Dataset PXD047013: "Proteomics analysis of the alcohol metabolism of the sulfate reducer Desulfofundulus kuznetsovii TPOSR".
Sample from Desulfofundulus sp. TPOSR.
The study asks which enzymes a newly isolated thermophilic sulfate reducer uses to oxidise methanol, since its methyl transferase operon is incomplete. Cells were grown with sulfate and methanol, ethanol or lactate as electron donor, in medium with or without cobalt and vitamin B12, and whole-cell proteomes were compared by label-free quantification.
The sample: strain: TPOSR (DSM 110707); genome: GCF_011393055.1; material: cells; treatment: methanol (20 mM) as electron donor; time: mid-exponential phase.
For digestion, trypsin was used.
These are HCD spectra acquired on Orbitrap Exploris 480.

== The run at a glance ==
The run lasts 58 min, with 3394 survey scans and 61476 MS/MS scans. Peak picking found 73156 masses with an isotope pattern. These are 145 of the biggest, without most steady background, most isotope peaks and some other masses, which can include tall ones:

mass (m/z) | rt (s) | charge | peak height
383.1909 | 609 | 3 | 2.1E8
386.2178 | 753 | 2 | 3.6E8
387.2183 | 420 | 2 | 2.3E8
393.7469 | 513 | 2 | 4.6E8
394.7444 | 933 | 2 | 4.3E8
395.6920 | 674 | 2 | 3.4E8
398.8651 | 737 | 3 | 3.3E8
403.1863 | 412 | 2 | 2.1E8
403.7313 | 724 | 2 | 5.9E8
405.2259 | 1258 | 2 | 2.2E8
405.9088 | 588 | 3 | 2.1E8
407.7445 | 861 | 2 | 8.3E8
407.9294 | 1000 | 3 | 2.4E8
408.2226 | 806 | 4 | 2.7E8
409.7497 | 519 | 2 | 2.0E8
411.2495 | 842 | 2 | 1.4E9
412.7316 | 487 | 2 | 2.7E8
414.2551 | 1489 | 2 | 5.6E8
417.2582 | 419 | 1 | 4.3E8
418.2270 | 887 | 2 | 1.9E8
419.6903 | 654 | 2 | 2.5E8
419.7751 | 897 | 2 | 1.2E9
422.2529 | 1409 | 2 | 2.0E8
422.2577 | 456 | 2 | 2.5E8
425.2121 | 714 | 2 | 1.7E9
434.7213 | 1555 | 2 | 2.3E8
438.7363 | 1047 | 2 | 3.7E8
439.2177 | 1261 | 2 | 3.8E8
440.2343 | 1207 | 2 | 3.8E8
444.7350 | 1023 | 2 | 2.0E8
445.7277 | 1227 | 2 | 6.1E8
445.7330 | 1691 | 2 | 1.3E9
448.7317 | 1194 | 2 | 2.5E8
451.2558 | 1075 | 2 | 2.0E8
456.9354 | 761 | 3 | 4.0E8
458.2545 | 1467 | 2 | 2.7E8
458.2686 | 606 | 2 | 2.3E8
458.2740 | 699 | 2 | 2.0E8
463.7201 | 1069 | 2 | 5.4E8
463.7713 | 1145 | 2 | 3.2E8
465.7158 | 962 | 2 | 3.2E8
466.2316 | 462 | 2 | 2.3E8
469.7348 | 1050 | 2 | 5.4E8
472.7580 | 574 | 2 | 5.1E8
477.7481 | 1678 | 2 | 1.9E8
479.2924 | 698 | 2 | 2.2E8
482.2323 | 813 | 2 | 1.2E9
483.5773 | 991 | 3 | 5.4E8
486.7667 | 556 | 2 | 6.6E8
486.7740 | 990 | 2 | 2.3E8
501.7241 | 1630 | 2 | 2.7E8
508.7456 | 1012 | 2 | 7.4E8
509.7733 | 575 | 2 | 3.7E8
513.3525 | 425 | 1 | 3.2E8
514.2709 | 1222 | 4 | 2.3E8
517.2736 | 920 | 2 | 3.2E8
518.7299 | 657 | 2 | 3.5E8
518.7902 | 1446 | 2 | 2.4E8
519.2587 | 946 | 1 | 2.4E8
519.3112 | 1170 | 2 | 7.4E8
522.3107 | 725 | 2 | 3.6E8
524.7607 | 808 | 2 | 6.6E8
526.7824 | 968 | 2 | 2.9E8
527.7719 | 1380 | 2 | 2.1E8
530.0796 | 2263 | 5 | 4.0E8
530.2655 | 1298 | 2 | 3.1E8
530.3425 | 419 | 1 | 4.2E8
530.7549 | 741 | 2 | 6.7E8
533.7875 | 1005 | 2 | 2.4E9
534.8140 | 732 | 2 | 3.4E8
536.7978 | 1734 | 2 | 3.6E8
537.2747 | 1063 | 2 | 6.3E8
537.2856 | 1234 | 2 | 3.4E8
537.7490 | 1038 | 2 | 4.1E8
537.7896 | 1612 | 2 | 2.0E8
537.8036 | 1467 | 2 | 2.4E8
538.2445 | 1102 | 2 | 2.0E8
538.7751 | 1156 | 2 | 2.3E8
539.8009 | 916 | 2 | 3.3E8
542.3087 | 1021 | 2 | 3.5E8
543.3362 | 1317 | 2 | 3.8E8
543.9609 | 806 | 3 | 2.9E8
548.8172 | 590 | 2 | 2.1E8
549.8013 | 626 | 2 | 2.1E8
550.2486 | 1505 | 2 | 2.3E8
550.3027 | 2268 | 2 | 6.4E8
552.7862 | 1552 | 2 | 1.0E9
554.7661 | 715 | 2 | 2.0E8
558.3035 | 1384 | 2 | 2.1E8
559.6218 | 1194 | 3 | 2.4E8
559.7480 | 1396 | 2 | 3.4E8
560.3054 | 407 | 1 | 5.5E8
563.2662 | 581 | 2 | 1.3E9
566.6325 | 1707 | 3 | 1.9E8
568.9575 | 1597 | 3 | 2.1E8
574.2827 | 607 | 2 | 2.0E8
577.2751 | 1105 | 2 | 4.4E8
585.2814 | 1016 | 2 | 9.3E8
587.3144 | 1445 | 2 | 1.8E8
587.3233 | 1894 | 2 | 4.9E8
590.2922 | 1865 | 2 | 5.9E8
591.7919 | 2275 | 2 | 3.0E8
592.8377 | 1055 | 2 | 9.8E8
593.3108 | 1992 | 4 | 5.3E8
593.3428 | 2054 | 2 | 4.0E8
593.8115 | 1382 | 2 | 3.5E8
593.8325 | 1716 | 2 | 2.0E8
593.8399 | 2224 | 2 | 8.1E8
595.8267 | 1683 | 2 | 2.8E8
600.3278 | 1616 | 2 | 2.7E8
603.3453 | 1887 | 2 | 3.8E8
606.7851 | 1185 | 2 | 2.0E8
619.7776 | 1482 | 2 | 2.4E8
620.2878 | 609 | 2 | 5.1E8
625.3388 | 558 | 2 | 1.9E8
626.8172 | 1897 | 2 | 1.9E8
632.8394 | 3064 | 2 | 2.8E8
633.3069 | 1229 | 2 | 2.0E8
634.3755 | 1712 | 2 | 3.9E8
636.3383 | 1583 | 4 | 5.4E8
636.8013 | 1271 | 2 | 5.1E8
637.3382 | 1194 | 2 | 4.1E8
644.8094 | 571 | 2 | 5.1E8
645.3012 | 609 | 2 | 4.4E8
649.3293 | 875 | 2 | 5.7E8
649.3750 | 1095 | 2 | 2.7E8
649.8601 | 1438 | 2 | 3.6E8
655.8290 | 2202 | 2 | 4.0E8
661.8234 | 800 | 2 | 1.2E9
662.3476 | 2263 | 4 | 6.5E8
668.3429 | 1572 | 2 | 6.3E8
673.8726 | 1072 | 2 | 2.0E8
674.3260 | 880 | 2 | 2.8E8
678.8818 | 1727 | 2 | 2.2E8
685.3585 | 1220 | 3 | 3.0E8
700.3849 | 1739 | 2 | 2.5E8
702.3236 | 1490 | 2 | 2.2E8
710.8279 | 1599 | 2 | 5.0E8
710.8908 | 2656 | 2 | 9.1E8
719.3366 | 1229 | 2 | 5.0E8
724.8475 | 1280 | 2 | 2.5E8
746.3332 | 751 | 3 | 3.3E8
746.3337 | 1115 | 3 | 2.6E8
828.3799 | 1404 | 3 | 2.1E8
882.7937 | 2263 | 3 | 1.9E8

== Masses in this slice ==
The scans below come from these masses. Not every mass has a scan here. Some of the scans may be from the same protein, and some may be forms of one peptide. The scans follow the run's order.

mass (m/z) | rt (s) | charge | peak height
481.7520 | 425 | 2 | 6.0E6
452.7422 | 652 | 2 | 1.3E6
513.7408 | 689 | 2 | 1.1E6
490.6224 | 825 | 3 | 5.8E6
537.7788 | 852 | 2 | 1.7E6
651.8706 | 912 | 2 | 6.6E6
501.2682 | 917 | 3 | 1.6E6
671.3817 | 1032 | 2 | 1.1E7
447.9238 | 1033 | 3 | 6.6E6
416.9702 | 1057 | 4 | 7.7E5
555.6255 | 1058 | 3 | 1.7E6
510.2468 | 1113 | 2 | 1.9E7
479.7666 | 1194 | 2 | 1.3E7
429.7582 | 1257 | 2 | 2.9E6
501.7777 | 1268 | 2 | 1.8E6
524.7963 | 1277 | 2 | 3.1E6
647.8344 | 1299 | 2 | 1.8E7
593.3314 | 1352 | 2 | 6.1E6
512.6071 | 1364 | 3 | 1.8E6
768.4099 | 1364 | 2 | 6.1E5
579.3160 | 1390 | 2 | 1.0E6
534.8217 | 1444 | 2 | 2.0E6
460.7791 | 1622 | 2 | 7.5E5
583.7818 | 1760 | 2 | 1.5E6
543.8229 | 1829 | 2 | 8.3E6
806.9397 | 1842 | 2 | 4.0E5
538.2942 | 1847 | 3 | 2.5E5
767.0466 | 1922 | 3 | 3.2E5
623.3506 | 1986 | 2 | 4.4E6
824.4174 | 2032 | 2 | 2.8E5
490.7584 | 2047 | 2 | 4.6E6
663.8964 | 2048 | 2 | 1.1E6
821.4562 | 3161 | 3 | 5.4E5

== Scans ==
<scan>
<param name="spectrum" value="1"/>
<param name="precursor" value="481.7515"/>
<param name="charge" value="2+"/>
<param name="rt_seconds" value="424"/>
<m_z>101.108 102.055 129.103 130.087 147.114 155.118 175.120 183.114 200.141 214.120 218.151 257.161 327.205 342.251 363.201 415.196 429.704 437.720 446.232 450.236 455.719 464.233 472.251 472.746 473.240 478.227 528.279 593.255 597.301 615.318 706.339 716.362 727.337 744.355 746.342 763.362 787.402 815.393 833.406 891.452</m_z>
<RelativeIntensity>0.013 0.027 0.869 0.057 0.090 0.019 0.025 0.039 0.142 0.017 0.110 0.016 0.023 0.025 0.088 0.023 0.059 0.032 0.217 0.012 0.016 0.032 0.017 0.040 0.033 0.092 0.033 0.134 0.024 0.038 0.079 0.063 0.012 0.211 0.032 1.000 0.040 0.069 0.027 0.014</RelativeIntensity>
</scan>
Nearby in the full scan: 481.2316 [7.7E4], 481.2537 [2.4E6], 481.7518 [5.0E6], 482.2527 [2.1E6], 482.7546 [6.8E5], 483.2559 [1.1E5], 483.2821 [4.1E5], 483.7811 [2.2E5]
Peak identities: 175.120 is y1+, 363.201 is y3+, 478.227 is y4+, 593.255 is y5+, 706.339 is y6+, 763.362 is y7+, 891.452 is y8+, 446.232 is y8++, 200.141 is b2+, 257.161 is b3+, 746.342 is y7-NH3+, 437.720 is y8-NH3++, 183.114 is b2-NH3+, 472.746 is parent-H2O++, 473.240 is parent-NH3++, 101.108 is K immonium
What it could be:
  AKGLDDSTR (99%)

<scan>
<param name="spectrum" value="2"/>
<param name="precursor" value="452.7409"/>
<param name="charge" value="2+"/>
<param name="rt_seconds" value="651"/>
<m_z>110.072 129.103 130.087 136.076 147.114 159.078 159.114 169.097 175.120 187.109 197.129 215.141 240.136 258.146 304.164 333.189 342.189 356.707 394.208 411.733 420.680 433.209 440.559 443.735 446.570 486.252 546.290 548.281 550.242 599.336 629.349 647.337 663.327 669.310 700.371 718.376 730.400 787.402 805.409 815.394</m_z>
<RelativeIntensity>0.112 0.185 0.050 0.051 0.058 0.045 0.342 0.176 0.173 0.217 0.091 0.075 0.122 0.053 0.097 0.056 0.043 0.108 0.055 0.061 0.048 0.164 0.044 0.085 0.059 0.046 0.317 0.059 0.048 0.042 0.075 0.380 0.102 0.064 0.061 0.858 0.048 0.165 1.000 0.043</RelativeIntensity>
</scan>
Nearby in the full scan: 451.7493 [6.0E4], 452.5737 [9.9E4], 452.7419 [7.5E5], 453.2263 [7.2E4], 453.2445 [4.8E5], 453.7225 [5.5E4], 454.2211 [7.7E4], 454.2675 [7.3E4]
Peak identities: 175.120 is y1+, 304.164 is y2+, 433.209 is y3+, 546.290 is y4+, 647.337 is y5+, 718.376 is y6+, 805.409 is y7+, 187.109 is b2+, 258.146 is b3+, 700.371 is y6-H2O+, 787.402 is y7-H2O+, 394.208 is y7-H2O++, 169.097 is b2-H2O+, 240.136 is b3-H2O+, 159.114 is a2+, 443.735 is parent-H2O++, 159.078 is int SA, 197.129 is int TI-H2O, 215.141 is int TI
What it could be:
  VSATIEER (99%)

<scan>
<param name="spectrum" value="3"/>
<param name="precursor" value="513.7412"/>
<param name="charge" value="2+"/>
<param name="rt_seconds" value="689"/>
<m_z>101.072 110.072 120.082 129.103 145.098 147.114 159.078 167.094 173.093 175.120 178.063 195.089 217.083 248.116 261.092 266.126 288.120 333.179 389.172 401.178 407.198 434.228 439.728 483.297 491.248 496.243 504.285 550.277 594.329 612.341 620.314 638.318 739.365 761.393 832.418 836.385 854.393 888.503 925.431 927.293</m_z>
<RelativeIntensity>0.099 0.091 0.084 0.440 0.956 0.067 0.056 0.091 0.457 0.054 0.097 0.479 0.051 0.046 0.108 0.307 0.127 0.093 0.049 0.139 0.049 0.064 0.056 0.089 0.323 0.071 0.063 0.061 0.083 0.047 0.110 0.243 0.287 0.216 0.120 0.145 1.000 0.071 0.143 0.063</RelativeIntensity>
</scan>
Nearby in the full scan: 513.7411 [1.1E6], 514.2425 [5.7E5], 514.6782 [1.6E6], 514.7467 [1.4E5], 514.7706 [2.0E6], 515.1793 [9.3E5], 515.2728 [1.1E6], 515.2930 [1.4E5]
Peak identities: 147.114 is y1+, 333.179 is y3+, 434.228 is y4+, 491.248 is y5+, 638.318 is y6+, 739.365 is y7+, 854.393 is y8+, 925.431 is y9+, 173.093 is b2+, 288.120 is b3+, 389.172 is b4+, 129.103 is y1-H2O+, 620.314 is y6-H2O+, 836.385 is y8-H2O+, 145.098 is a2+, 159.078 is int GT, 217.083 is int DT, 407.198 is int TFGT, 120.082 is F immonium
What it could be:
  TADTFGTGEK (99%)

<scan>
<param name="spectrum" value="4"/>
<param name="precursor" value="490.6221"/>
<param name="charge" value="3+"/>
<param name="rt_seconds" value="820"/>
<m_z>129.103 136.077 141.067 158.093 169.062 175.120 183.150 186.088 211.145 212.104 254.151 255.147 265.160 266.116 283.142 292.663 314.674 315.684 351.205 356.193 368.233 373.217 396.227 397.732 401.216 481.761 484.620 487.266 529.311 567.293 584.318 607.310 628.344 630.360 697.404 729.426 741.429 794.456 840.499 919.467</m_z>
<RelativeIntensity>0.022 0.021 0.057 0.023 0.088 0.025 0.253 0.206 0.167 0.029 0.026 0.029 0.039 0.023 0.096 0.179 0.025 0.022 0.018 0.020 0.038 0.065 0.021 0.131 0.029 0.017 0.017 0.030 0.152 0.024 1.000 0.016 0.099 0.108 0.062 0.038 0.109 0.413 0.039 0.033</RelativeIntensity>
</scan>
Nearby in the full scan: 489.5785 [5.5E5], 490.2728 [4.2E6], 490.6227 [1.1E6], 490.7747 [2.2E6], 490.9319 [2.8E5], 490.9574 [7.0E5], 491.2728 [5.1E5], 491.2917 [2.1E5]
Peak identities: 529.311 is y4+, 265.160 is y4++, 630.360 is y5+, 315.684 is y5++, 729.426 is y6+, 628.344 is b5+, 314.674 is b5++, 741.429 is b6+, 840.499 is b7+, 129.103 is y1-H2O+, 212.104 is b2-H2O+, 484.620 is parent-H2O+++
What it could be:
  TQRLEIVTPERK (90%)
Another precursor seems to contribute: ANPLPNPTR, 2+, precursor 490.27. Ions: 175.120 is y1+, 186.088 is b2+, 283.142 is b3+, 396.227 is b4+, 487.266 is y4+, 584.318 is y5+, 697.404 is y6+, 794.456 is y7+

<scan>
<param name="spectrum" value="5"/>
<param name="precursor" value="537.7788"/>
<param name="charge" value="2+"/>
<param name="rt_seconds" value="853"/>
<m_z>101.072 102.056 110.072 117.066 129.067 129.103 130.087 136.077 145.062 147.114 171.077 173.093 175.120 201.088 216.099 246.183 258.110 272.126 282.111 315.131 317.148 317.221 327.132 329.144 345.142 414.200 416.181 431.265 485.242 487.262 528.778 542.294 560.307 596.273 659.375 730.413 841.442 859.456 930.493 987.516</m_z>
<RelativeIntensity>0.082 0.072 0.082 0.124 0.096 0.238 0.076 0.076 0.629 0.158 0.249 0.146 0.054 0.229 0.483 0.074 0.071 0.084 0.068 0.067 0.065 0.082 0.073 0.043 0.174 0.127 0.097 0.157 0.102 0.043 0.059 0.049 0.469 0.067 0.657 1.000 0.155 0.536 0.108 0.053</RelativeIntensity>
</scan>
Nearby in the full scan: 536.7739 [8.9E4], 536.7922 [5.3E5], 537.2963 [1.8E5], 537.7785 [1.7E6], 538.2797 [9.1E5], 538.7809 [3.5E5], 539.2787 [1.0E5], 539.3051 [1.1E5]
Peak identities: 147.114 is y1+, 246.183 is y2+, 317.221 is y3+, 431.265 is y4+, 560.307 is y5+, 659.375 is y6+, 730.413 is y7+, 859.456 is y8+, 930.493 is y9+, 987.516 is y10+, 145.062 is b2+, 216.099 is b3+, 345.142 is b4+, 416.181 is b5+, 129.103 is y1-H2O+, 130.087 is y1-NH3+, 542.294 is y5-H2O+, 841.442 is y8-H2O+, 327.132 is b4-H2O+, 117.066 is a2+, 317.148 is a4+, 528.778 is parent-H2O++, 101.072 is int GA-CO, 129.067 is int GA, 173.093 is int AE-CO, 201.088 is int AE, 258.110 is int GAE, 272.126 is int AEA, 315.131 is int ENA, 414.200 is int AVEN, 102.056 is E immonium
What it could be:
  SGAEAVENAVK (99%)

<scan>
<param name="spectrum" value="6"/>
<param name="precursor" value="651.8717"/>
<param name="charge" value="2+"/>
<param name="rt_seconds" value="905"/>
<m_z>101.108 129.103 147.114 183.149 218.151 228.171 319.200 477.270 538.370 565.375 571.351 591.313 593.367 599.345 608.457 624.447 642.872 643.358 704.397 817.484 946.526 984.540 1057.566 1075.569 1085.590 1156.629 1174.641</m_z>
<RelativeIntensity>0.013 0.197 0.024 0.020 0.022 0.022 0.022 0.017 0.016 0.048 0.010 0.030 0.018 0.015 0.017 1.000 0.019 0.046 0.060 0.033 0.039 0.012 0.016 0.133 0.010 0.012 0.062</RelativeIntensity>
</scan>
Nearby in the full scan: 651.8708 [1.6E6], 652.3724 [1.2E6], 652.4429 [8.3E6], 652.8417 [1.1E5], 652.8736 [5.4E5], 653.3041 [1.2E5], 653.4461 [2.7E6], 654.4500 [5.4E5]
Peak identities: 147.114 is y1+, 218.151 is y2+, 319.200 is y3+, 477.270 is y5+, 591.313 is y6+, 704.397 is y7+, 817.484 is y8+, 946.526 is y9+, 1075.569 is y10+, 1174.641 is y11+, 228.171 is b2+, 599.345 is b5+, 984.540 is b9+, 1085.590 is b10+, 1156.629 is b11+, 129.103 is y1-H2O+, 1057.566 is y10-H2O+, 101.108 is a1+, 571.351 is a5+, 642.872 is parent-H2O++, 643.358 is parent-NH3++
What it could be:
  KVEEILNSATAK (99%)

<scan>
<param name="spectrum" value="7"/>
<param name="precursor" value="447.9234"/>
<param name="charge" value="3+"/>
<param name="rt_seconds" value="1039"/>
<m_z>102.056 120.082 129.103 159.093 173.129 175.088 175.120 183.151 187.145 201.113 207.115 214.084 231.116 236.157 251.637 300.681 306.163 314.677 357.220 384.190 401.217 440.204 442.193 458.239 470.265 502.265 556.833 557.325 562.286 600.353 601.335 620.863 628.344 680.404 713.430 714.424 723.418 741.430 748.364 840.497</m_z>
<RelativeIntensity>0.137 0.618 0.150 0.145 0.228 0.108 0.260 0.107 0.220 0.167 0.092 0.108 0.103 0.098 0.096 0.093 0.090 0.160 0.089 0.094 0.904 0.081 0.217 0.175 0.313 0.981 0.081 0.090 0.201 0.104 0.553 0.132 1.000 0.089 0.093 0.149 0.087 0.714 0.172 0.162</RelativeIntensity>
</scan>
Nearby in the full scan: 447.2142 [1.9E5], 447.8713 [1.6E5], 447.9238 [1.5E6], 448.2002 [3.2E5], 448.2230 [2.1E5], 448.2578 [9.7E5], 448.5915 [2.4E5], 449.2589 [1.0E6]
Relative to scan 4, the neutral mass is about 128.10 Da lighter. Shared peaks include scan 4's b5+, b5++, b6+ and b7+. Moved by the same mass, divided by the ion's charge: scan 4's y4+ to 401.217 (y3+ here), y4++ to 201.113 (y3++ here), y5+ to 502.265 (y4+ here), y5++ to 251.637 (y4++ here), y6+ to 601.335 (y5+ here).
Peak identities: 175.120 is y1+, 401.217 is y3+, 201.113 is y3++, 502.265 is y4+, 251.637 is y4++, 601.335 is y5+, 714.424 is y6+, 556.833 is y9++, 620.863 is y10++, 628.344 is b5+, 314.677 is b5++, 741.430 is b6+, 840.497 is b7+, 384.190 is y3-NH3+, 470.265 is y8-NH3++, 306.163 is b5-NH3++, 723.418 is b6-H2O+, 600.353 is a5+, 102.056 is E immonium
What it could be:
  TQRLEIVTPER (99%)

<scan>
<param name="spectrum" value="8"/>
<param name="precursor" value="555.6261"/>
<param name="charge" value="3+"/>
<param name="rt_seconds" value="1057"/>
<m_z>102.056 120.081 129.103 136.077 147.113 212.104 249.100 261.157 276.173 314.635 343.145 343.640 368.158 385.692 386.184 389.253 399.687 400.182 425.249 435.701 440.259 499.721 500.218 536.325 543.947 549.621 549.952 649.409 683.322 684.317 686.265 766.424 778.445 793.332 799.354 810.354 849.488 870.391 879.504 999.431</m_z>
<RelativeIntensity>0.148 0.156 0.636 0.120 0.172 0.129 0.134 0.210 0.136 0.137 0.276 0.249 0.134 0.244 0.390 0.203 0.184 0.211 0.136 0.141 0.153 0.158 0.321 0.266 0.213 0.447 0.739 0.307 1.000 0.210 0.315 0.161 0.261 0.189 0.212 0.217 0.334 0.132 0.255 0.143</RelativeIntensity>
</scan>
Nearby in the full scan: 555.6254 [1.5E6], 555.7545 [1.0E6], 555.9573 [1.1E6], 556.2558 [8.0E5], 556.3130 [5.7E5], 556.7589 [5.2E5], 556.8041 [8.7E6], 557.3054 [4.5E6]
Peak identities: 147.113 is y1+, 261.157 is y2+, 389.253 is y3+, 536.325 is y4+, 649.409 is y5+, 778.445 is y6+, 849.488 is y7+, 425.249 is y7++, 129.103 is y1-H2O+, 249.100 is b2-NH3+, 314.635 is b5-H2O++, 686.265 is b6-NH3+, 343.145 is b6-H2O++, 343.640 is b6-NH3++, 799.354 is b7-NH3+, 399.687 is b7-H2O++, 400.182 is b7-NH3++, 870.391 is b8-NH3+, 435.701 is b8-NH3++, 999.431 is b9-NH3+, 499.721 is b9-H2O++, 500.218 is b9-NH3++, 549.621 is parent-H2O+++, 549.952 is parent-NH3+++, 276.173 is int FK, 102.056 is E immonium, 120.081 is F immonium
What it could be:
  QHNHEGLAELFKNK (99%)

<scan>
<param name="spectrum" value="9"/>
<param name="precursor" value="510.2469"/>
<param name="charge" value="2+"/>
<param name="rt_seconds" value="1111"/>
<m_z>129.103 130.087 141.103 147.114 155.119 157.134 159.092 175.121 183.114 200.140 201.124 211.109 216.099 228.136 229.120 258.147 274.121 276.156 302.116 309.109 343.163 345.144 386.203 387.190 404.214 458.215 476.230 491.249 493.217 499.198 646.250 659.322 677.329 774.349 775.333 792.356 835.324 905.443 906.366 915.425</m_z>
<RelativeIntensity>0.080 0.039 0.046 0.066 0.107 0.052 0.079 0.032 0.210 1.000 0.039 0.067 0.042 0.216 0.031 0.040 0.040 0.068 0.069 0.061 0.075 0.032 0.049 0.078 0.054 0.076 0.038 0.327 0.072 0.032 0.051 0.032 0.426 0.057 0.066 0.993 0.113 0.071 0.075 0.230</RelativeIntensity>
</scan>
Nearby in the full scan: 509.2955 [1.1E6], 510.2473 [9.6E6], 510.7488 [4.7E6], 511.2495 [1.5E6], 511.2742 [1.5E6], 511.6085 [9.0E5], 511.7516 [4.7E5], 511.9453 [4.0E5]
Peak identities: 147.114 is y1+, 276.156 is y2+, 404.214 is y3+, 491.249 is y4+, 677.329 is y5+, 792.356 is y6+, 905.443 is y7+, 228.136 is b2+, 343.163 is b3+, 129.103 is y1-H2O+, 130.087 is y1-NH3+, 258.147 is y2-H2O+, 386.203 is y3-H2O+, 387.190 is y3-NH3+, 659.322 is y5-H2O+, 774.349 is y6-H2O+, 775.333 is y6-NH3+, 211.109 is b2-NH3+, 200.140 is a2+, 201.124 is int LD-CO, 216.099 is int SQ, 229.120 is int LD, 274.121 is int WS, 302.116 is int DW, 345.144 is int SQE, 159.092 is W immonium
What it could be:
  NLDWSQEK (99%)

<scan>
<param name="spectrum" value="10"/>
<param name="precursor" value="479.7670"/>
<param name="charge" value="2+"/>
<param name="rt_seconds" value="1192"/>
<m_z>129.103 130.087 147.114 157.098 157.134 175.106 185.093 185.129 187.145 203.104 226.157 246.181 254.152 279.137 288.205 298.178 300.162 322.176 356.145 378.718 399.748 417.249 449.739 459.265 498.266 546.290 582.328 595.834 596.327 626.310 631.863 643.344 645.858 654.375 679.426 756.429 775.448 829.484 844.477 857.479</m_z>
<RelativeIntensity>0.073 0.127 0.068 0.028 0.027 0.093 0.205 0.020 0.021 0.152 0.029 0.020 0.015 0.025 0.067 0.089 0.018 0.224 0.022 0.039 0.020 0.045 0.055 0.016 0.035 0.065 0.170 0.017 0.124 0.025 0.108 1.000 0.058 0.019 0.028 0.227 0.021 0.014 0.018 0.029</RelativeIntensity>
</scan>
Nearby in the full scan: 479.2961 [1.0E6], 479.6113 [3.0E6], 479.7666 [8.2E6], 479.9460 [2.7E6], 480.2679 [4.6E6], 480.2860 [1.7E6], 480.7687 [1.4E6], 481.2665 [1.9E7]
Peak identities: 288.205 is y2+, 417.249 is y3+, 546.290 is y4+, 643.344 is y5+, 322.176 is y5++, 756.429 is y6+, 378.718 is y6++, 857.479 is y7+, 203.104 is b2+, 185.093 is b2-H2O+, 298.178 is b3-H2O+, 175.106 is a2+, 356.145 is int PEE
What it could be:
  TTLPEELR (70%)
  TTLPEEIR (30%)
The I/L forms fit the peaks equally well.

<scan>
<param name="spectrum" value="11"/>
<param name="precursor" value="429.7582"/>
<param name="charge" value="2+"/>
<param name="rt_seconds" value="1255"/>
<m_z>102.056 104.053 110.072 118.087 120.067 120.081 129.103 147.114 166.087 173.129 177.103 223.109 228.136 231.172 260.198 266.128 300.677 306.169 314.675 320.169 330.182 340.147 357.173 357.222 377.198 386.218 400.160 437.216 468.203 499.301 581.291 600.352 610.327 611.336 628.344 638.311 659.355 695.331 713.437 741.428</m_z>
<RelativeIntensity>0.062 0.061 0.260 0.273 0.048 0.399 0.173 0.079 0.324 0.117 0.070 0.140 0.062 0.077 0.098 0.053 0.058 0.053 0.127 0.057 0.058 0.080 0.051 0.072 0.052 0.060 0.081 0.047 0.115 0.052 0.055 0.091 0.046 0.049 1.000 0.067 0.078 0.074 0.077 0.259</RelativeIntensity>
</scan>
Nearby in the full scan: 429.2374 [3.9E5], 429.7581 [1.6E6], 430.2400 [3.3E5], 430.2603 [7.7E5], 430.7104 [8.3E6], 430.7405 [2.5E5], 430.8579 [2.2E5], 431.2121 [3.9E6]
Relative to scan 7, the neutral mass is about 483.25 Da lighter. Shared peaks include that scan's b5+, b5++ and b6+. Shifted by that mass: scan 7's y5+ to 118.087 (y1+ here), y6+ to 231.172 (y2+ here).
Peak identities: 118.087 is y1+, 231.172 is y2+, 386.218 is b3+, 499.301 is b4+, 628.344 is b5+, 314.675 is b5++, 741.428 is b6+, 610.327 is b5-H2O+, 600.352 is a5+, 713.437 is a6+, 102.056 is E immonium
What it could be:
  TQRLEIV (90%)

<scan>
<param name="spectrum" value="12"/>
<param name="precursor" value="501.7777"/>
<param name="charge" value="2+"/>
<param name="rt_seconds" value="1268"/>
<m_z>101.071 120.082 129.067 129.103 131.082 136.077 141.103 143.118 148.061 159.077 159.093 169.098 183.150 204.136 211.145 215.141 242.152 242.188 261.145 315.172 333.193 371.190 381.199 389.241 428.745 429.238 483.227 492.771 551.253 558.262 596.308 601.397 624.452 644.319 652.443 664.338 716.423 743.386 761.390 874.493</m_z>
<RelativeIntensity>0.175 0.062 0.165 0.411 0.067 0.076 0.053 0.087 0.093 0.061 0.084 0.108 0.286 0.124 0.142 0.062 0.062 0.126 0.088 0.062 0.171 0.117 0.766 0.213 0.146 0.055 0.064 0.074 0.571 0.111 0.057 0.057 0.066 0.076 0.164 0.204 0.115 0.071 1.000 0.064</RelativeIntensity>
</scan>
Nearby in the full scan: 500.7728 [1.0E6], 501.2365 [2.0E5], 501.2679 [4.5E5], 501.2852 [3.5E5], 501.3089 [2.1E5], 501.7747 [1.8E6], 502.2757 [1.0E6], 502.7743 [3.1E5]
Peak identities: 148.061 is y1+, 261.145 is y2+, 389.241 is y3+, 601.397 is y5+, 716.423 is y6+, 874.493 is y8+, 129.067 is b2+, 428.745 is y8-H2O++, 429.238 is y8-NH3++, 483.227 is b6-H2O+, 596.308 is b7-H2O+, 101.071 is a2+, 492.771 is parent-H2O++
What it could be:
  GAGTDVIKIE (99%)

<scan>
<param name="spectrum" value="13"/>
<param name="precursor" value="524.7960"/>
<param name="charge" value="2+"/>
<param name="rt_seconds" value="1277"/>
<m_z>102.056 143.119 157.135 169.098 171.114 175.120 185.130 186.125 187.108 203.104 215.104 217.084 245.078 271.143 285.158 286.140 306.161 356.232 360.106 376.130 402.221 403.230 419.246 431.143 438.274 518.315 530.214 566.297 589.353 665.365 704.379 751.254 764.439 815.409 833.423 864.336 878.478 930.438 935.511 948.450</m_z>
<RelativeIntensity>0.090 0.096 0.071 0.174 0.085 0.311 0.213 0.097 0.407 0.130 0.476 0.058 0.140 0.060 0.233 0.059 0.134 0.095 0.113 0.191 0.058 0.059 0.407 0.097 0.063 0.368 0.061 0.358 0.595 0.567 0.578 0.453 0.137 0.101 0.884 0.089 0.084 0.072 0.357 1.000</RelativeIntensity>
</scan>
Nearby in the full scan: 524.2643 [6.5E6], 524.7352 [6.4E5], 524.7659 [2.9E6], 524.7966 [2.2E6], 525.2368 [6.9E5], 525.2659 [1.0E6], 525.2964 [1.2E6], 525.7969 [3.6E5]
Peak identities: 175.120 is y1+, 403.230 is y3+, 566.297 is y4+, 665.365 is y5+, 764.439 is y6+, 878.478 is y7+, 935.511 is y8+, 171.114 is b2+, 285.158 is b3+, 143.119 is a2+, 271.143 is int GNV
What it could be:
  IGNVVYIDR (99%)

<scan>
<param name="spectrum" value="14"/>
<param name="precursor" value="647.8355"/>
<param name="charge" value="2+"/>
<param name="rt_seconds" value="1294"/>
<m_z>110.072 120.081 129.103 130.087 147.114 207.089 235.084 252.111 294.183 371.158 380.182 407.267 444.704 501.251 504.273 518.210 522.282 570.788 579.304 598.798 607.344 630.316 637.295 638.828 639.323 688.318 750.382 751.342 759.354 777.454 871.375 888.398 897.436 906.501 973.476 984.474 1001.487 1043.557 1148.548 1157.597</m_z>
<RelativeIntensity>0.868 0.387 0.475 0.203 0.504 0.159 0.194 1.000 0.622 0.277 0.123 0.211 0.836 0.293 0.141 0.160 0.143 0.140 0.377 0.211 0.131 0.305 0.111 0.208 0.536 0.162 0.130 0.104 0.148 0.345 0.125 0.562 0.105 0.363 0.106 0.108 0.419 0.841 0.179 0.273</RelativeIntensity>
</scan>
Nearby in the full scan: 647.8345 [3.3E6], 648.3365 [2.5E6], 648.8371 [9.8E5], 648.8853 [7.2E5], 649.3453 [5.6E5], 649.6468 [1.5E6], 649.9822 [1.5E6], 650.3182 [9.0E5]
Peak identities: 147.114 is y1+, 294.183 is y2+, 407.267 is y3+, 607.344 is y5+, 777.454 is y7+, 906.501 is y8+, 1043.557 is y9+, 522.282 is y9++, 1157.597 is y10+, 579.304 is y10++, 252.111 is b2+, 518.210 is b4+, 688.318 is b6+, 759.354 is b7+, 380.182 is b7++, 888.398 is b8+, 444.704 is b8++, 1001.487 is b9+, 501.251 is b9++, 1148.548 is b10+, 129.103 is y1-H2O+, 130.087 is y1-NH3+, 570.788 is y10-NH3++, 235.084 is b2-NH3+, 371.158 is b3-H2O+, 871.375 is b8-NH3+, 638.828 is parent-H2O++, 639.323 is parent-NH3++, 110.072 is H immonium, 120.081 is F immonium
What it could be:
  HNHEGLAELFK (99%)

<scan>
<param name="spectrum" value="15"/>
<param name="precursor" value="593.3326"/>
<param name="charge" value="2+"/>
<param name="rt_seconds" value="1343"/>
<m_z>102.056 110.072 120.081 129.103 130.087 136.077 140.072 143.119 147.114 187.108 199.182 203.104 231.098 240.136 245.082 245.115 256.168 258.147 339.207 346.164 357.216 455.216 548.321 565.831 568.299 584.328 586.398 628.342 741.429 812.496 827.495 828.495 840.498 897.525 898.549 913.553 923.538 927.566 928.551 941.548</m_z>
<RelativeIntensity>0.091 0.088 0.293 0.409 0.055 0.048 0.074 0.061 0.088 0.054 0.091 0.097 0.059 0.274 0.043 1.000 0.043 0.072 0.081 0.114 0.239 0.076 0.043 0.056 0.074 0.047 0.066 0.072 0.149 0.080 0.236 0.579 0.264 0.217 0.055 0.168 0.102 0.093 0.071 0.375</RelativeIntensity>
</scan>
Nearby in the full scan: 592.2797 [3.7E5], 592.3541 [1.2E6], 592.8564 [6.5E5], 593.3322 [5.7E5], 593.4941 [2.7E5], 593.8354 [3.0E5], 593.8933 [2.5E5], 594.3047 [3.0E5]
Relative to scan 7, the neutral mass is about 156.10 Da lighter. Recurring here: scan 7's b5+, b6+ and b7+. Moved by the same mass: scan 7's y3+ to 245.115 (y2+ here), y4+ to 346.164 (y3+ here).
Peak identities: 245.115 is y2+, 346.164 is y3+, 628.342 is b5+, 741.429 is b6+, 840.498 is b7+, 941.548 is b8+, 923.538 is b8-H2O+, 913.553 is a8+, 584.328 is parent-H2O++, 102.056 is E immonium
What it could be:
  TQRLEIVTPE (75%)

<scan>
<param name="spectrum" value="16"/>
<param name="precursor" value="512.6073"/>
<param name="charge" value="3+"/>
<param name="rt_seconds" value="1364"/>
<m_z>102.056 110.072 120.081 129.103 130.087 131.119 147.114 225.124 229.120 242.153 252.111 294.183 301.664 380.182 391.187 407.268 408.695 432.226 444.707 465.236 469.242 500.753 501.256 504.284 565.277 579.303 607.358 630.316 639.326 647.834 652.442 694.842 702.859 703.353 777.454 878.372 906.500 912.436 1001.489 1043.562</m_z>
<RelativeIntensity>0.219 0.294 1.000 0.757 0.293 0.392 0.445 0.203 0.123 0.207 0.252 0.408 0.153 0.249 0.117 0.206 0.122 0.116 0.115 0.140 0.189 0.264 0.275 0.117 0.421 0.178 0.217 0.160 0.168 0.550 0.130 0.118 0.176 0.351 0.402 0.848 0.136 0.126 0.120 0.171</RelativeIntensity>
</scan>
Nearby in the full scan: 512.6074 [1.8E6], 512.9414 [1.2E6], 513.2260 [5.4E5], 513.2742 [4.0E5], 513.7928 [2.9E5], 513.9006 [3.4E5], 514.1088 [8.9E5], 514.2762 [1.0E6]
Relative to scan 14, the neutral mass is about 241.14 Da heavier. The peaks in common include scan 14's y1+, y2+, y3+, y7+, y8+, y9+ and y10++. Shifted by that mass, divided by the ion's charge: scan 14's b7++ to 500.753 (b9++ here), b8++ to 565.277 (b10++ here).
Peak identities: 147.114 is y1+, 294.183 is y2+, 407.268 is y3+, 777.454 is y7+, 906.500 is y8+, 1043.562 is y9+, 579.303 is y10++, 647.834 is y11++, 432.226 is y11+++, 242.153 is b2+, 630.316 is b5+, 380.182 is b6++, 408.695 is b7++, 465.236 is b8++, 500.753 is b9++, 565.277 is b10++, 129.103 is y1-H2O+, 130.087 is y1-NH3+, 639.326 is y11-NH3++, 702.859 is y12-H2O++, 703.353 is y12-NH3++, 225.124 is b2-NH3+, 912.436 is b8-NH3+, 252.111 is int HN, 102.056 is E immonium, 110.072 is H immonium, 120.081 is F immonium, 501.256 is b9++ M+1
What it could be:
  LQHNHEGLAELFK (99%)

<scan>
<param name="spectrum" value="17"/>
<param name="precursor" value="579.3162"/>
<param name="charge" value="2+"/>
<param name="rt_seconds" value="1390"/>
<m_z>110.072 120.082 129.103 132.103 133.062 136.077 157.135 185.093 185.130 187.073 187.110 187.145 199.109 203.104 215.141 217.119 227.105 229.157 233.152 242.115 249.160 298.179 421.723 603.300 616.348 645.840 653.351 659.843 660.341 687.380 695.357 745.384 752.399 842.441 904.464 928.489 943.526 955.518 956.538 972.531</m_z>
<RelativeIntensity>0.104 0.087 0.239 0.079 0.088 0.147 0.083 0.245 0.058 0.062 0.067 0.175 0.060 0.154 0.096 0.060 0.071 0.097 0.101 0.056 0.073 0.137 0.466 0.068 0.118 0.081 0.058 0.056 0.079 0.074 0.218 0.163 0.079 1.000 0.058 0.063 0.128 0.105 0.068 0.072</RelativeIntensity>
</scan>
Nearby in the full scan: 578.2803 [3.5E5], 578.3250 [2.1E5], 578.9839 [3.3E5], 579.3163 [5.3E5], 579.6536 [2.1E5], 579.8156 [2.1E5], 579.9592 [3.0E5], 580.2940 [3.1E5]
Peak identities: 616.348 is y5+, 745.384 is y6+, 842.441 is y7+, 421.723 is y7++, 955.518 is y8+, 203.104 is b2+, 185.093 is b2-H2O+, 298.179 is b3-H2O+, 187.145 is int TL-CO, 199.109 is int PE-CO, 215.141 is int TL, 227.105 is int PE
What it could be:
  TTLPEELRQA (80%)
  TTLPEEIRQA (5%)
The I/L forms fit the peaks equally well.

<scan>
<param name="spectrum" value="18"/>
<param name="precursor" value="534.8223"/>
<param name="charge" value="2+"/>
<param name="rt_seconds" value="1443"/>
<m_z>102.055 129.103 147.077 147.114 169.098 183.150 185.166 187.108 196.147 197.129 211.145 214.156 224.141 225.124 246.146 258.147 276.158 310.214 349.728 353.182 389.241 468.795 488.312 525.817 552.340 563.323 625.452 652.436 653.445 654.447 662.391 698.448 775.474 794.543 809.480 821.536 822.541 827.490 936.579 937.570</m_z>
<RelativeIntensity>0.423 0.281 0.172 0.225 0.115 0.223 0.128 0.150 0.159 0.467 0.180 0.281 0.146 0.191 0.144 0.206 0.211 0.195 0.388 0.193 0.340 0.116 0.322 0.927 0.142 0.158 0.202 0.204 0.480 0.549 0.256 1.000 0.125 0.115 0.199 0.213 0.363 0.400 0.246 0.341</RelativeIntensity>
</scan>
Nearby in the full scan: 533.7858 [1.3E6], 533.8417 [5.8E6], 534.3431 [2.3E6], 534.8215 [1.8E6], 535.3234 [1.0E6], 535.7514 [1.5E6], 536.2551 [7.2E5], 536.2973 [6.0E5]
Peak identities: 147.114 is y1+, 276.158 is y2+, 389.241 is y3+, 488.312 is y4+, 698.448 is y6+, 349.728 is y6++, 827.490 is y7+, 129.103 is y1-H2O+, 258.147 is y2-H2O+, 809.480 is y7-H2O+, 224.141 is b2-H2O+, 225.124 is b2-NH3+, 353.182 is b3-H2O+, 563.323 is b5-H2O+, 662.391 is b6-H2O+, 775.474 is b7-H2O+, 214.156 is a2+, 525.817 is parent-H2O++, 183.150 is int PI-CO, 211.145 is int PI, 310.214 is int PIV, 552.340 is int PIVIE, 102.055 is E immonium
What it could be:
  QLEPIVIEK (99%)

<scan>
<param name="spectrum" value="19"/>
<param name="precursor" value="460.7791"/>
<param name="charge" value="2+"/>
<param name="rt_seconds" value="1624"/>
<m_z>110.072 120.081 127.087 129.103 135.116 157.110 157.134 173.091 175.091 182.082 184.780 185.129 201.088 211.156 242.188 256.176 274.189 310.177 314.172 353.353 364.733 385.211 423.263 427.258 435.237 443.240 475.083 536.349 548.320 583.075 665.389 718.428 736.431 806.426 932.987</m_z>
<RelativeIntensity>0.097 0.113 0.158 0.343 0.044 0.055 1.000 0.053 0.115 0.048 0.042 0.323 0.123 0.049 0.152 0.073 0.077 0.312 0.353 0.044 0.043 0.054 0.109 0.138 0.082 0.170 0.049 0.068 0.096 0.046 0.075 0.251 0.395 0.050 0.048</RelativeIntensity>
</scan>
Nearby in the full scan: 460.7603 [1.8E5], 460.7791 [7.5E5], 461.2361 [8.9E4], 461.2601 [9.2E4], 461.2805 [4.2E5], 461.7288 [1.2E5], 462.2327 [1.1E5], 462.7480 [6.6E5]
Peak identities: 182.082 is y1+, 310.177 is y2+, 423.263 is y3+, 536.349 is y4+, 665.389 is y5+, 736.431 is y6+, 185.129 is b2+, 385.211 is b4+, 718.428 is y6-H2O+, 157.134 is a2+, 173.091 is int AE-CO, 201.088 is int AE, 242.188 is int IK, 314.172 is int IAE, 427.258 is int IAEI
What it could be:
  AIAEIIKY (99%)

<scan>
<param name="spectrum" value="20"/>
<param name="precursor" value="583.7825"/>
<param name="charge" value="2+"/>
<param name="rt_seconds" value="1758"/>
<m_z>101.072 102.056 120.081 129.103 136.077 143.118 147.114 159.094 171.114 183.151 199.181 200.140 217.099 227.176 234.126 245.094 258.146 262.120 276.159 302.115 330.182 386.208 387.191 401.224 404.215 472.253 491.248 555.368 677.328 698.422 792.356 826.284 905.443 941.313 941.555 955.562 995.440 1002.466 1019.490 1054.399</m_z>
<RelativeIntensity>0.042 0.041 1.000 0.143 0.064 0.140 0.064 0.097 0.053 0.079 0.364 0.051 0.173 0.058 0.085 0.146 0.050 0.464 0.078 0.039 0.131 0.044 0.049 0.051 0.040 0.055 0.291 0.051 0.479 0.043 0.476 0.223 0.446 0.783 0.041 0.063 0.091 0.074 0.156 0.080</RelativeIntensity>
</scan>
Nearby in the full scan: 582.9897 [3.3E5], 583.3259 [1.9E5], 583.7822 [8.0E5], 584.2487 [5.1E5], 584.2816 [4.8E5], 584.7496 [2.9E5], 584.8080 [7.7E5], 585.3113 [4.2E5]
Against scan 9, the neutral mass is about 147.07 Da heavier. Shared peaks include scan 9's y1+, y2+, y3+, y4+, y5+, y6+ and y7+.
Peak identities: 147.114 is y1+, 276.159 is y2+, 404.215 is y3+, 491.248 is y4+, 677.328 is y5+, 792.356 is y6+, 905.443 is y7+, 1019.490 is y8+, 262.120 is b2+, 129.103 is y1-H2O+, 258.146 is y2-H2O+, 386.208 is y3-H2O+, 387.191 is y3-NH3+, 1002.466 is y8-NH3+, 245.094 is b2-NH3+, 234.126 is a2+, 302.115 is int DW, 101.072 is Q immonium, 102.056 is E immonium, 120.081 is F immonium, 159.094 is W immonium
What it could be:
  FNLDWSQEK (99%)

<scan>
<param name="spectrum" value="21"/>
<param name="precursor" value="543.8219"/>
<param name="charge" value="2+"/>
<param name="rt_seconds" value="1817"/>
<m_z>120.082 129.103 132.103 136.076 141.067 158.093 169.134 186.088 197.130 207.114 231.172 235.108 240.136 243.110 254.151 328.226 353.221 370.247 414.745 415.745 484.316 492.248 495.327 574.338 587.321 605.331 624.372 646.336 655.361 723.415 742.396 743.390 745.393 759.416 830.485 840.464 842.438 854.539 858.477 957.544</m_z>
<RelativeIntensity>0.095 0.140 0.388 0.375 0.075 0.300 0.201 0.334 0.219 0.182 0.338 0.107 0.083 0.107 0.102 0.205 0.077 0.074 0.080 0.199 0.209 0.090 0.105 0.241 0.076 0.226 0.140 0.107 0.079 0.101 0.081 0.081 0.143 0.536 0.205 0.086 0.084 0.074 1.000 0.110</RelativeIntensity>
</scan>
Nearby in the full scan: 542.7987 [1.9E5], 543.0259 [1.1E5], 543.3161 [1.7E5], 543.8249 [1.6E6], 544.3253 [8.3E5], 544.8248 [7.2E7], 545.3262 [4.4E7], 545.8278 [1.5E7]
Peak identities: 132.103 is y1+, 231.172 is y2+, 328.226 is y3+, 186.088 is b2+, 243.110 is b3+, 646.336 is b6+, 759.416 is b7+, 742.396 is b7-NH3+, 158.093 is a2+, 370.247 is int QKI, 120.082 is F immonium
What it could be:
  NAGFQKIPVL (99%)

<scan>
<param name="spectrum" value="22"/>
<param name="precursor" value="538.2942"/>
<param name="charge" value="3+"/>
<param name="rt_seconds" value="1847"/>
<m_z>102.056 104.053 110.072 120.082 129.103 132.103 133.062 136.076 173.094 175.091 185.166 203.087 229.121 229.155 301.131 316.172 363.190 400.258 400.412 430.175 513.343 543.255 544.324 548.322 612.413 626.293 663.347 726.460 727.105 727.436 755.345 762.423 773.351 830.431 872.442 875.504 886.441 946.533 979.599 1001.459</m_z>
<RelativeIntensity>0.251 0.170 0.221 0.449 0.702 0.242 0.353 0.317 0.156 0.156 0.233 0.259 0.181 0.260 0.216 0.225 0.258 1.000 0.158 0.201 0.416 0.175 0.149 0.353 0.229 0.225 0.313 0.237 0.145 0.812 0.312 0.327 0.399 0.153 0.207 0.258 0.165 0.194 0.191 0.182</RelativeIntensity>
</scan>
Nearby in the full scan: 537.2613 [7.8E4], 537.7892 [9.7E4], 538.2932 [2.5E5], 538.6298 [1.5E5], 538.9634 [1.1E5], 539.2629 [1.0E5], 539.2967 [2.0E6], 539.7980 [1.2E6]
Peak identities: 400.258 is y4+, 513.343 is y5+, 612.413 is y6+, 727.436 is y7+, 301.131 is b2+, 430.175 is b3+, 543.255 is b4+, 773.351 is b6+, 886.441 is b7+, 1001.459 is b8+, 129.103 is y1-H2O+, 229.155 is y2-NH3+, 626.293 is b5-H2O+, 755.345 is b6-H2O+, 229.121 is int LD, 102.056 is E immonium, 110.072 is H immonium, 136.076 is Y immonium
What it could be:
  YHELTELDVLPGVK (99%)

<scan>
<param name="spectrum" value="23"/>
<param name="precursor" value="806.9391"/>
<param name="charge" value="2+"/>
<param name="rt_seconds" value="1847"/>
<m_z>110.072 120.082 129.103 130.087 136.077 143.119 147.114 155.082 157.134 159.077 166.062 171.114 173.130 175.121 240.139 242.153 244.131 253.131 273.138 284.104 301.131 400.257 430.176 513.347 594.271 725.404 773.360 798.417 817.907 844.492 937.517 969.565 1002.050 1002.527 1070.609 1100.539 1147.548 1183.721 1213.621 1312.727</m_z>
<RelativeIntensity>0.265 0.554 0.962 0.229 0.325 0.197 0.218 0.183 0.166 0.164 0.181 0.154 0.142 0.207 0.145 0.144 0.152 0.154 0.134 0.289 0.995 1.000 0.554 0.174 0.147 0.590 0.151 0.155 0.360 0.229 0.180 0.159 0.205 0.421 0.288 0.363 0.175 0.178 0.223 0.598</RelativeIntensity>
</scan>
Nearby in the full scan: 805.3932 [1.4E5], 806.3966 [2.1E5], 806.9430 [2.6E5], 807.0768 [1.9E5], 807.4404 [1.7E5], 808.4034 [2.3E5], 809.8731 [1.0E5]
The same neutral mass as scan 22, in a different charge state and at about the same time. Recurring here: scan 22's b2+, b3+, b6+, y4+ and y5+.
Peak identities: 147.114 is y1+, 400.257 is y4+, 513.347 is y5+, 969.565 is y9+, 1070.609 is y10+, 1312.727 is y12+, 725.404 is y13++, 301.131 is b2+, 430.176 is b3+, 773.360 is b6+, 1100.539 is b9+, 1213.621 is b10+, 129.103 is y1-H2O+, 130.087 is y1-NH3+, 273.138 is a2+, 798.417 is parent-NH3++, 155.082 is int PG, 110.072 is H immonium, 136.077 is Y immonium
What it could be:
  YHELTELDVLPGVK (99%)

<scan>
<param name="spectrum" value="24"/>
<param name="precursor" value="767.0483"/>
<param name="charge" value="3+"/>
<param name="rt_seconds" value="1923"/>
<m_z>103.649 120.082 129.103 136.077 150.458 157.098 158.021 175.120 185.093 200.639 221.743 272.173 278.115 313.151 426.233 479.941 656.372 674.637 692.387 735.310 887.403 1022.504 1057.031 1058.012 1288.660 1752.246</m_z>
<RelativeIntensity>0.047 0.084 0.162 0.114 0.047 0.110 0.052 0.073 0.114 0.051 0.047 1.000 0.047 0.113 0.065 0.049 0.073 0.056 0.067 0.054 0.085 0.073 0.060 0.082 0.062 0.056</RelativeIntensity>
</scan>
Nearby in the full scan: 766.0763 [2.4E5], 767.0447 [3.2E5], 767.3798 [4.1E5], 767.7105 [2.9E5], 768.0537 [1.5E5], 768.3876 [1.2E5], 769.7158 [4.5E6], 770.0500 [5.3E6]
Peak identities: 175.120 is y1+, 272.173 is y2+, 656.372 is y6+, 1022.504 is y18++, 1058.012 is y19++, 185.093 is b2+, 313.151 is b4+, 426.233 is b5+, 157.098 is a2+
What it could be:
  SPAGLTNQGWKDSWDGVIDPR (90%)

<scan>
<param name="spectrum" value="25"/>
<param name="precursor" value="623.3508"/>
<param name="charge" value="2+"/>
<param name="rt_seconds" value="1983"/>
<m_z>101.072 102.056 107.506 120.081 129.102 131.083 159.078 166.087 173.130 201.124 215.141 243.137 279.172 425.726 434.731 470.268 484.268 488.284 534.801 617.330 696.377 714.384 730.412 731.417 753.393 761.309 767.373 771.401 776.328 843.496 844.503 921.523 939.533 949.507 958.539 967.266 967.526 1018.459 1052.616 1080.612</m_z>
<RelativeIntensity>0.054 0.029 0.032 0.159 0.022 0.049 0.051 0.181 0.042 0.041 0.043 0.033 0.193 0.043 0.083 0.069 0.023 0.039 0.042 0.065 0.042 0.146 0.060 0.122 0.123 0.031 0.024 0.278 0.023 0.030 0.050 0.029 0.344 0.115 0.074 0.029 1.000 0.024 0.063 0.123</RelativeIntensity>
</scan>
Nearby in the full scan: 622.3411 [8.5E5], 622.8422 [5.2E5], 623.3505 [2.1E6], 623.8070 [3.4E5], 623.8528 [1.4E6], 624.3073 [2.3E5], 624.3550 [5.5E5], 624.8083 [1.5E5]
Peak identities: 166.087 is y1+, 279.172 is y2+, 243.137 is b2+, 714.384 is b6+, 771.401 is b7+, 434.731 is b8++, 967.526 is b9+, 484.268 is b9++, 1080.612 is b10+, 696.377 is b6-H2O+, 753.393 is b7-H2O+, 425.726 is b8-H2O++, 949.507 is b9-H2O+, 102.056 is a1+, 215.141 is a2+, 939.533 is a9+, 1052.616 is a10+, 120.081 is F immonium
What it could be:
  ELTRVDGPVIF (99%)

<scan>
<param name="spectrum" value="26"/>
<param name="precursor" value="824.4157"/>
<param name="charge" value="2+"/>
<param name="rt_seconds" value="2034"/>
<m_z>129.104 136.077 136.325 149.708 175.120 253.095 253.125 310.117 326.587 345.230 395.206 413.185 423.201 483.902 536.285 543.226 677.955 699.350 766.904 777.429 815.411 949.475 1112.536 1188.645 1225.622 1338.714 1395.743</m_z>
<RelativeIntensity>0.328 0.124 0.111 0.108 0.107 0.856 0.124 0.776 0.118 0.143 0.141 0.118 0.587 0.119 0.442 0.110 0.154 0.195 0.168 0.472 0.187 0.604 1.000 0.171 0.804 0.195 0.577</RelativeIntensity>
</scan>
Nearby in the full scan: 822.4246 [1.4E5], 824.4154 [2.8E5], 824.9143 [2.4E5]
Peak identities: 175.120 is y1+, 345.230 is y3+, 777.429 is y7+, 949.475 is y9+, 1112.536 is y10+, 1225.622 is y11+, 1338.714 is y12+, 1395.743 is y13+, 766.904 is y14++, 253.095 is b2+, 310.117 is b3+, 423.201 is b4+, 536.285 is b5+, 699.350 is b6+, 395.206 is a4+, 815.411 is parent-H2O++, 136.077 is Y immonium
What it could be:
  DHGLLYGDGVFEGIR (99%)

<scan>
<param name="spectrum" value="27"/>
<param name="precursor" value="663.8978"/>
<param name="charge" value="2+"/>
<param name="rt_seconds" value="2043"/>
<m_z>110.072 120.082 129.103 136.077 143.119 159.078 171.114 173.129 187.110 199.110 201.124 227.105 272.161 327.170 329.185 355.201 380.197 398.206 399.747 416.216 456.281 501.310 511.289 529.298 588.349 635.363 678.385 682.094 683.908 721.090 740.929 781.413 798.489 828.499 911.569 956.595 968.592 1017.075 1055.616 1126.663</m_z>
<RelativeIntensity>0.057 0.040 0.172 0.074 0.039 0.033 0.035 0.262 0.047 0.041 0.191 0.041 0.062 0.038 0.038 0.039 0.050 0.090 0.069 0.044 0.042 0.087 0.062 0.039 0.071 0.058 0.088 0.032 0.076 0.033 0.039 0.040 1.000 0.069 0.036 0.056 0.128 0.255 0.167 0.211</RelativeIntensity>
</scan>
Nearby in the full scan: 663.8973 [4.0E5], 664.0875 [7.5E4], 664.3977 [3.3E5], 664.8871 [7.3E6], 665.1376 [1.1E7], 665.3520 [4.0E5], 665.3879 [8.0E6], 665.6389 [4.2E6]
Peak identities: 501.310 is y5+, 588.349 is y6+, 798.489 is y8+, 399.747 is y8++, 911.569 is y9+, 968.592 is y10+, 1055.616 is y11+, 1126.663 is y12+, 201.124 is b2+, 272.161 is b3+, 416.216 is b5+, 529.298 is b6+, 398.206 is b5-H2O+, 511.289 is b6-H2O+, 173.129 is a2+, 143.119 is int GL-CO, 159.078 is int AS, 171.114 is int GL, 329.185 is int IASG, 355.201 is int SGLP
What it could be:
  SIASGLPLSGVIGR (99%)

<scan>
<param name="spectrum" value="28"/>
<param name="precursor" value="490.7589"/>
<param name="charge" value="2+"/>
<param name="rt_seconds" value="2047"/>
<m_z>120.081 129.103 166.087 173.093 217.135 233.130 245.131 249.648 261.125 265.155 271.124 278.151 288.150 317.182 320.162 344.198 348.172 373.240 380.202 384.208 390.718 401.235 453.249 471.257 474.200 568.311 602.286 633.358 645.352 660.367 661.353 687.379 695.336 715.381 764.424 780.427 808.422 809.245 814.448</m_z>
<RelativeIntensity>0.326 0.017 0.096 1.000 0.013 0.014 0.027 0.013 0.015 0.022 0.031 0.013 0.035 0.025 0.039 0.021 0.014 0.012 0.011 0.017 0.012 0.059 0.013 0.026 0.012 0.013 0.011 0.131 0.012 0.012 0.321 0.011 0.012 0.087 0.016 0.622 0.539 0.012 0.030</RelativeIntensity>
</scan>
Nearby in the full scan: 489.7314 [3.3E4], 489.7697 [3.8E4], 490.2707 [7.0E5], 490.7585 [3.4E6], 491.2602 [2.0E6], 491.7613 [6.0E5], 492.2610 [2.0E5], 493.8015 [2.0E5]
Peak identities: 173.093 is y2+, 320.162 is y3+, 288.150 is b2+, 401.235 is b3+, 249.648 is b4++, 661.353 is b5+, 808.422 is b6+, 271.124 is b2-NH3+, 384.208 is b3-NH3+, 373.240 is a3+, 633.358 is a5+, 780.427 is a6+, 217.135 is int FP-CO, 233.130 is int PY-CO, 245.131 is int FP, 261.125 is int PY, 120.081 is F immonium
What it could be:
  MRIPYFPG (98%)

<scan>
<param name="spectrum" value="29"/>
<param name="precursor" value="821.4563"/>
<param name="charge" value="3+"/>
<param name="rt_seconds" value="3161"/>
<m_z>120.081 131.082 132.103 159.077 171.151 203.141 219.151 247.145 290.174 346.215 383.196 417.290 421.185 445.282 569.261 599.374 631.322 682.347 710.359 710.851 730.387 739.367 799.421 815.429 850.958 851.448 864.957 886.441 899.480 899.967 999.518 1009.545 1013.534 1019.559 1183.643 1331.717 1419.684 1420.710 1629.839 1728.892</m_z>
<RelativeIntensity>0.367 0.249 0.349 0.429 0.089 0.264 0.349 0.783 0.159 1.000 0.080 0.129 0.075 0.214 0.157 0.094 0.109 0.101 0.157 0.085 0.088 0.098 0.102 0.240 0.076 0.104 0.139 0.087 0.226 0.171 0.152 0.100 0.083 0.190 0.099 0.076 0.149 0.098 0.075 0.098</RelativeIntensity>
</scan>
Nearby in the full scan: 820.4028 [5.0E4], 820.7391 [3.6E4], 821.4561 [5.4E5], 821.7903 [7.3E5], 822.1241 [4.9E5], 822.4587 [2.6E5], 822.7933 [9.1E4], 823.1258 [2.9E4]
Peak identities: 132.103 is y1+, 203.141 is y2+, 290.174 is y3+, 599.374 is y6+, 1019.559 is y10+, 1009.545 is y20++, 247.145 is b2+, 346.215 is b3+, 445.282 is b4+, 1013.534 is b10+, 1183.643 is b12+, 219.151 is a2+, 417.290 is a4+, 131.082 is int SA-CO, 159.077 is int SA, 383.196 is int PGVE, 421.185 is int PDHA, 569.261 is int PGVEGE, 631.322 is int PDHAPL, 120.081 is F immonium
What it could be:
  FVVVPGVEGELGFLPDHAPLVSAL (90%)

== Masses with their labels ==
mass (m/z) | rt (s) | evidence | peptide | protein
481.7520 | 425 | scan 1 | AKGLDDSTR | Heterodisulfide reductase subunit B (A0A1M6L8S5)
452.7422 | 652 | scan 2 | VSATIEER | Chemotaxis protein MotB (A0A1M6K0Y9)
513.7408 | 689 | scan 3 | TADTFGTGEK | ATPase, P-type (Transporting), HAD superfamily, subfamily IC (A0A1M6DFN2)
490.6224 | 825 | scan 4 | TQRLEIVTPERK | atpC
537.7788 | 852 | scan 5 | SGAEAVENAVK | (S)-3-amino-2-methylpropionate transaminase (A0A1M6LV49)
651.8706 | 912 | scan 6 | KVEEILNSATAK | Heterodisulfide reductase subunit B (A0A1M6L8S5)
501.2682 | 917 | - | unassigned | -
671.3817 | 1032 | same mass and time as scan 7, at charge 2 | TQRLEIVTPER | atpC
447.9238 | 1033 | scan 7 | TQRLEIVTPER | atpC
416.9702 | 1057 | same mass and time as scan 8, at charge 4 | QHNHEGLAELFKNK | Diguanylate cyclase (A0A6N7IUS0)
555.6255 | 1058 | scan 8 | QHNHEGLAELFKNK | Diguanylate cyclase (A0A6N7IUS0)
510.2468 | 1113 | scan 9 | NLDWSQEK | Heterodisulfide reductase subunit B (A0A1M6L8S5)
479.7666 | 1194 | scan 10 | TTLPEELR (I or L uncertain) | ATPase (A0A1M6KGH9)
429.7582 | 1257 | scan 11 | TQRLEIV | atpC
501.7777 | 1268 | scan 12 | GAGTDVIKIE | murA
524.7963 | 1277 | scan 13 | IGNVVYIDR | murA
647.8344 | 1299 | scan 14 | HNHEGLAELFK | Diguanylate cyclase (A0A6N7IUS0)
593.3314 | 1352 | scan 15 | TQRLEIVTPE (uncertain) | atpC, if the peptide is right
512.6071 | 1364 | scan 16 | LQHNHEGLAELFK | Diguanylate cyclase (A0A6N7IUS0)
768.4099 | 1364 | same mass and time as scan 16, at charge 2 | LQHNHEGLAELFK | Diguanylate cyclase (A0A6N7IUS0)
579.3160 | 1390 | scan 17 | TTLPEELRQA (I or L uncertain) | ATPase (A0A1M6KGH9)
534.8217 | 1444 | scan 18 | QLEPIVIEK | DNA helicase HerA, contains HAS-barrel and ATPase domains (A0A1M6LMF1)
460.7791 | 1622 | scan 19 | AIAEIIKY | Predicted ATPase of the ABC class (A0A1M6BNC2)
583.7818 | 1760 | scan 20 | FNLDWSQEK | Heterodisulfide reductase subunit B (A0A1M6L8S5)
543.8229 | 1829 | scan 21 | NAGFQKIPVL | Heterodisulfide reductase subunit B (A0A1M6L8S5)
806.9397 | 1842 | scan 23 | YHELTELDVLPGVK | mutS
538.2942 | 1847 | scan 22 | YHELTELDVLPGVK | mutS
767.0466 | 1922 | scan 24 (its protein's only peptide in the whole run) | SPAGLTNQGWKDSWDGVIDPR | Glycogen debranching enzyme (Alpha-1,6-glucosidase) (A0A1M6KH31) (rests on one peptide)
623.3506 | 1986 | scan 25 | ELTRVDGPVIF | ilvE
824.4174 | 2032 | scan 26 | DHGLLYGDGVFEGIR | ilvE
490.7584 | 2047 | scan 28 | MRIPYFPG | Heterodisulfide reductase subunit B (A0A1M6L8S5)
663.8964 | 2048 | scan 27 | SIASGLPLSGVIGR | (S)-3-amino-2-methylpropionate transaminase (A0A1M6LV49)
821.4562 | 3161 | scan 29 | FVVVPGVEGELGFLPDHAPLVSAL | atpC

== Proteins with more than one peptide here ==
- Scans 1, 6, 9, 20, 21 and 28: 6 peptides of Heterodisulfide reductase subunit B (SAMN02745219_03087, A0A1M6L8S5, Desulfofundulus thermosubterraneus). These scans cover residues 1-8, 15-23, 207-218, 232-240 and 245-254 of its 287 residues.
- Scans 4, 7, 11 and 29: 4 peptides of ATP synthase epsilon chain (atpC, A0A1M6HP96, Desulfofundulus thermosubterraneus). These scans cover residues 5-16 and 24-47 of its 133 residues. Scan 15 may belong here too.
- Scans 5 and 27: 2 peptides of (S)-3-amino-2-methylpropionate transaminase (SAMN02745219_03246, A0A1M6LV49, Desulfofundulus thermosubterraneus). These scans cover residues 120-130 and 286-299 of its 443 residues.
- Scans 8, 14 and 16: 3 peptides of Diguanylate cyclase (GFC01_16700, A0A6N7IUS0, Desulfofundulus thermobenzoicus). These scans cover residues 43-57 of its 119 residues.
- Scans 10 and 17: 2 peptides of ATPase (SAMN02745219_02880, A0A1M6KGH9, Desulfofundulus thermosubterraneus). These scans cover residues 42-51 of its 160 residues.
- Scans 12 and 13: 2 peptides of UDP-N-acetylglucosamine 1-carboxyvinyltransferase (murA, A0A1M6D9B2, Desulfofundulus thermosubterraneus). These scans cover residues 209-218 and 391-399 of its 437 residues.
- Scans 25 and 26: 2 peptides of Branched-chain-amino-acid aminotransferase (ilvE, A0A1M6E5K7, Desulfofundulus thermosubterraneus). These scans cover residues 23-37 and 281-291 of its 302 residues.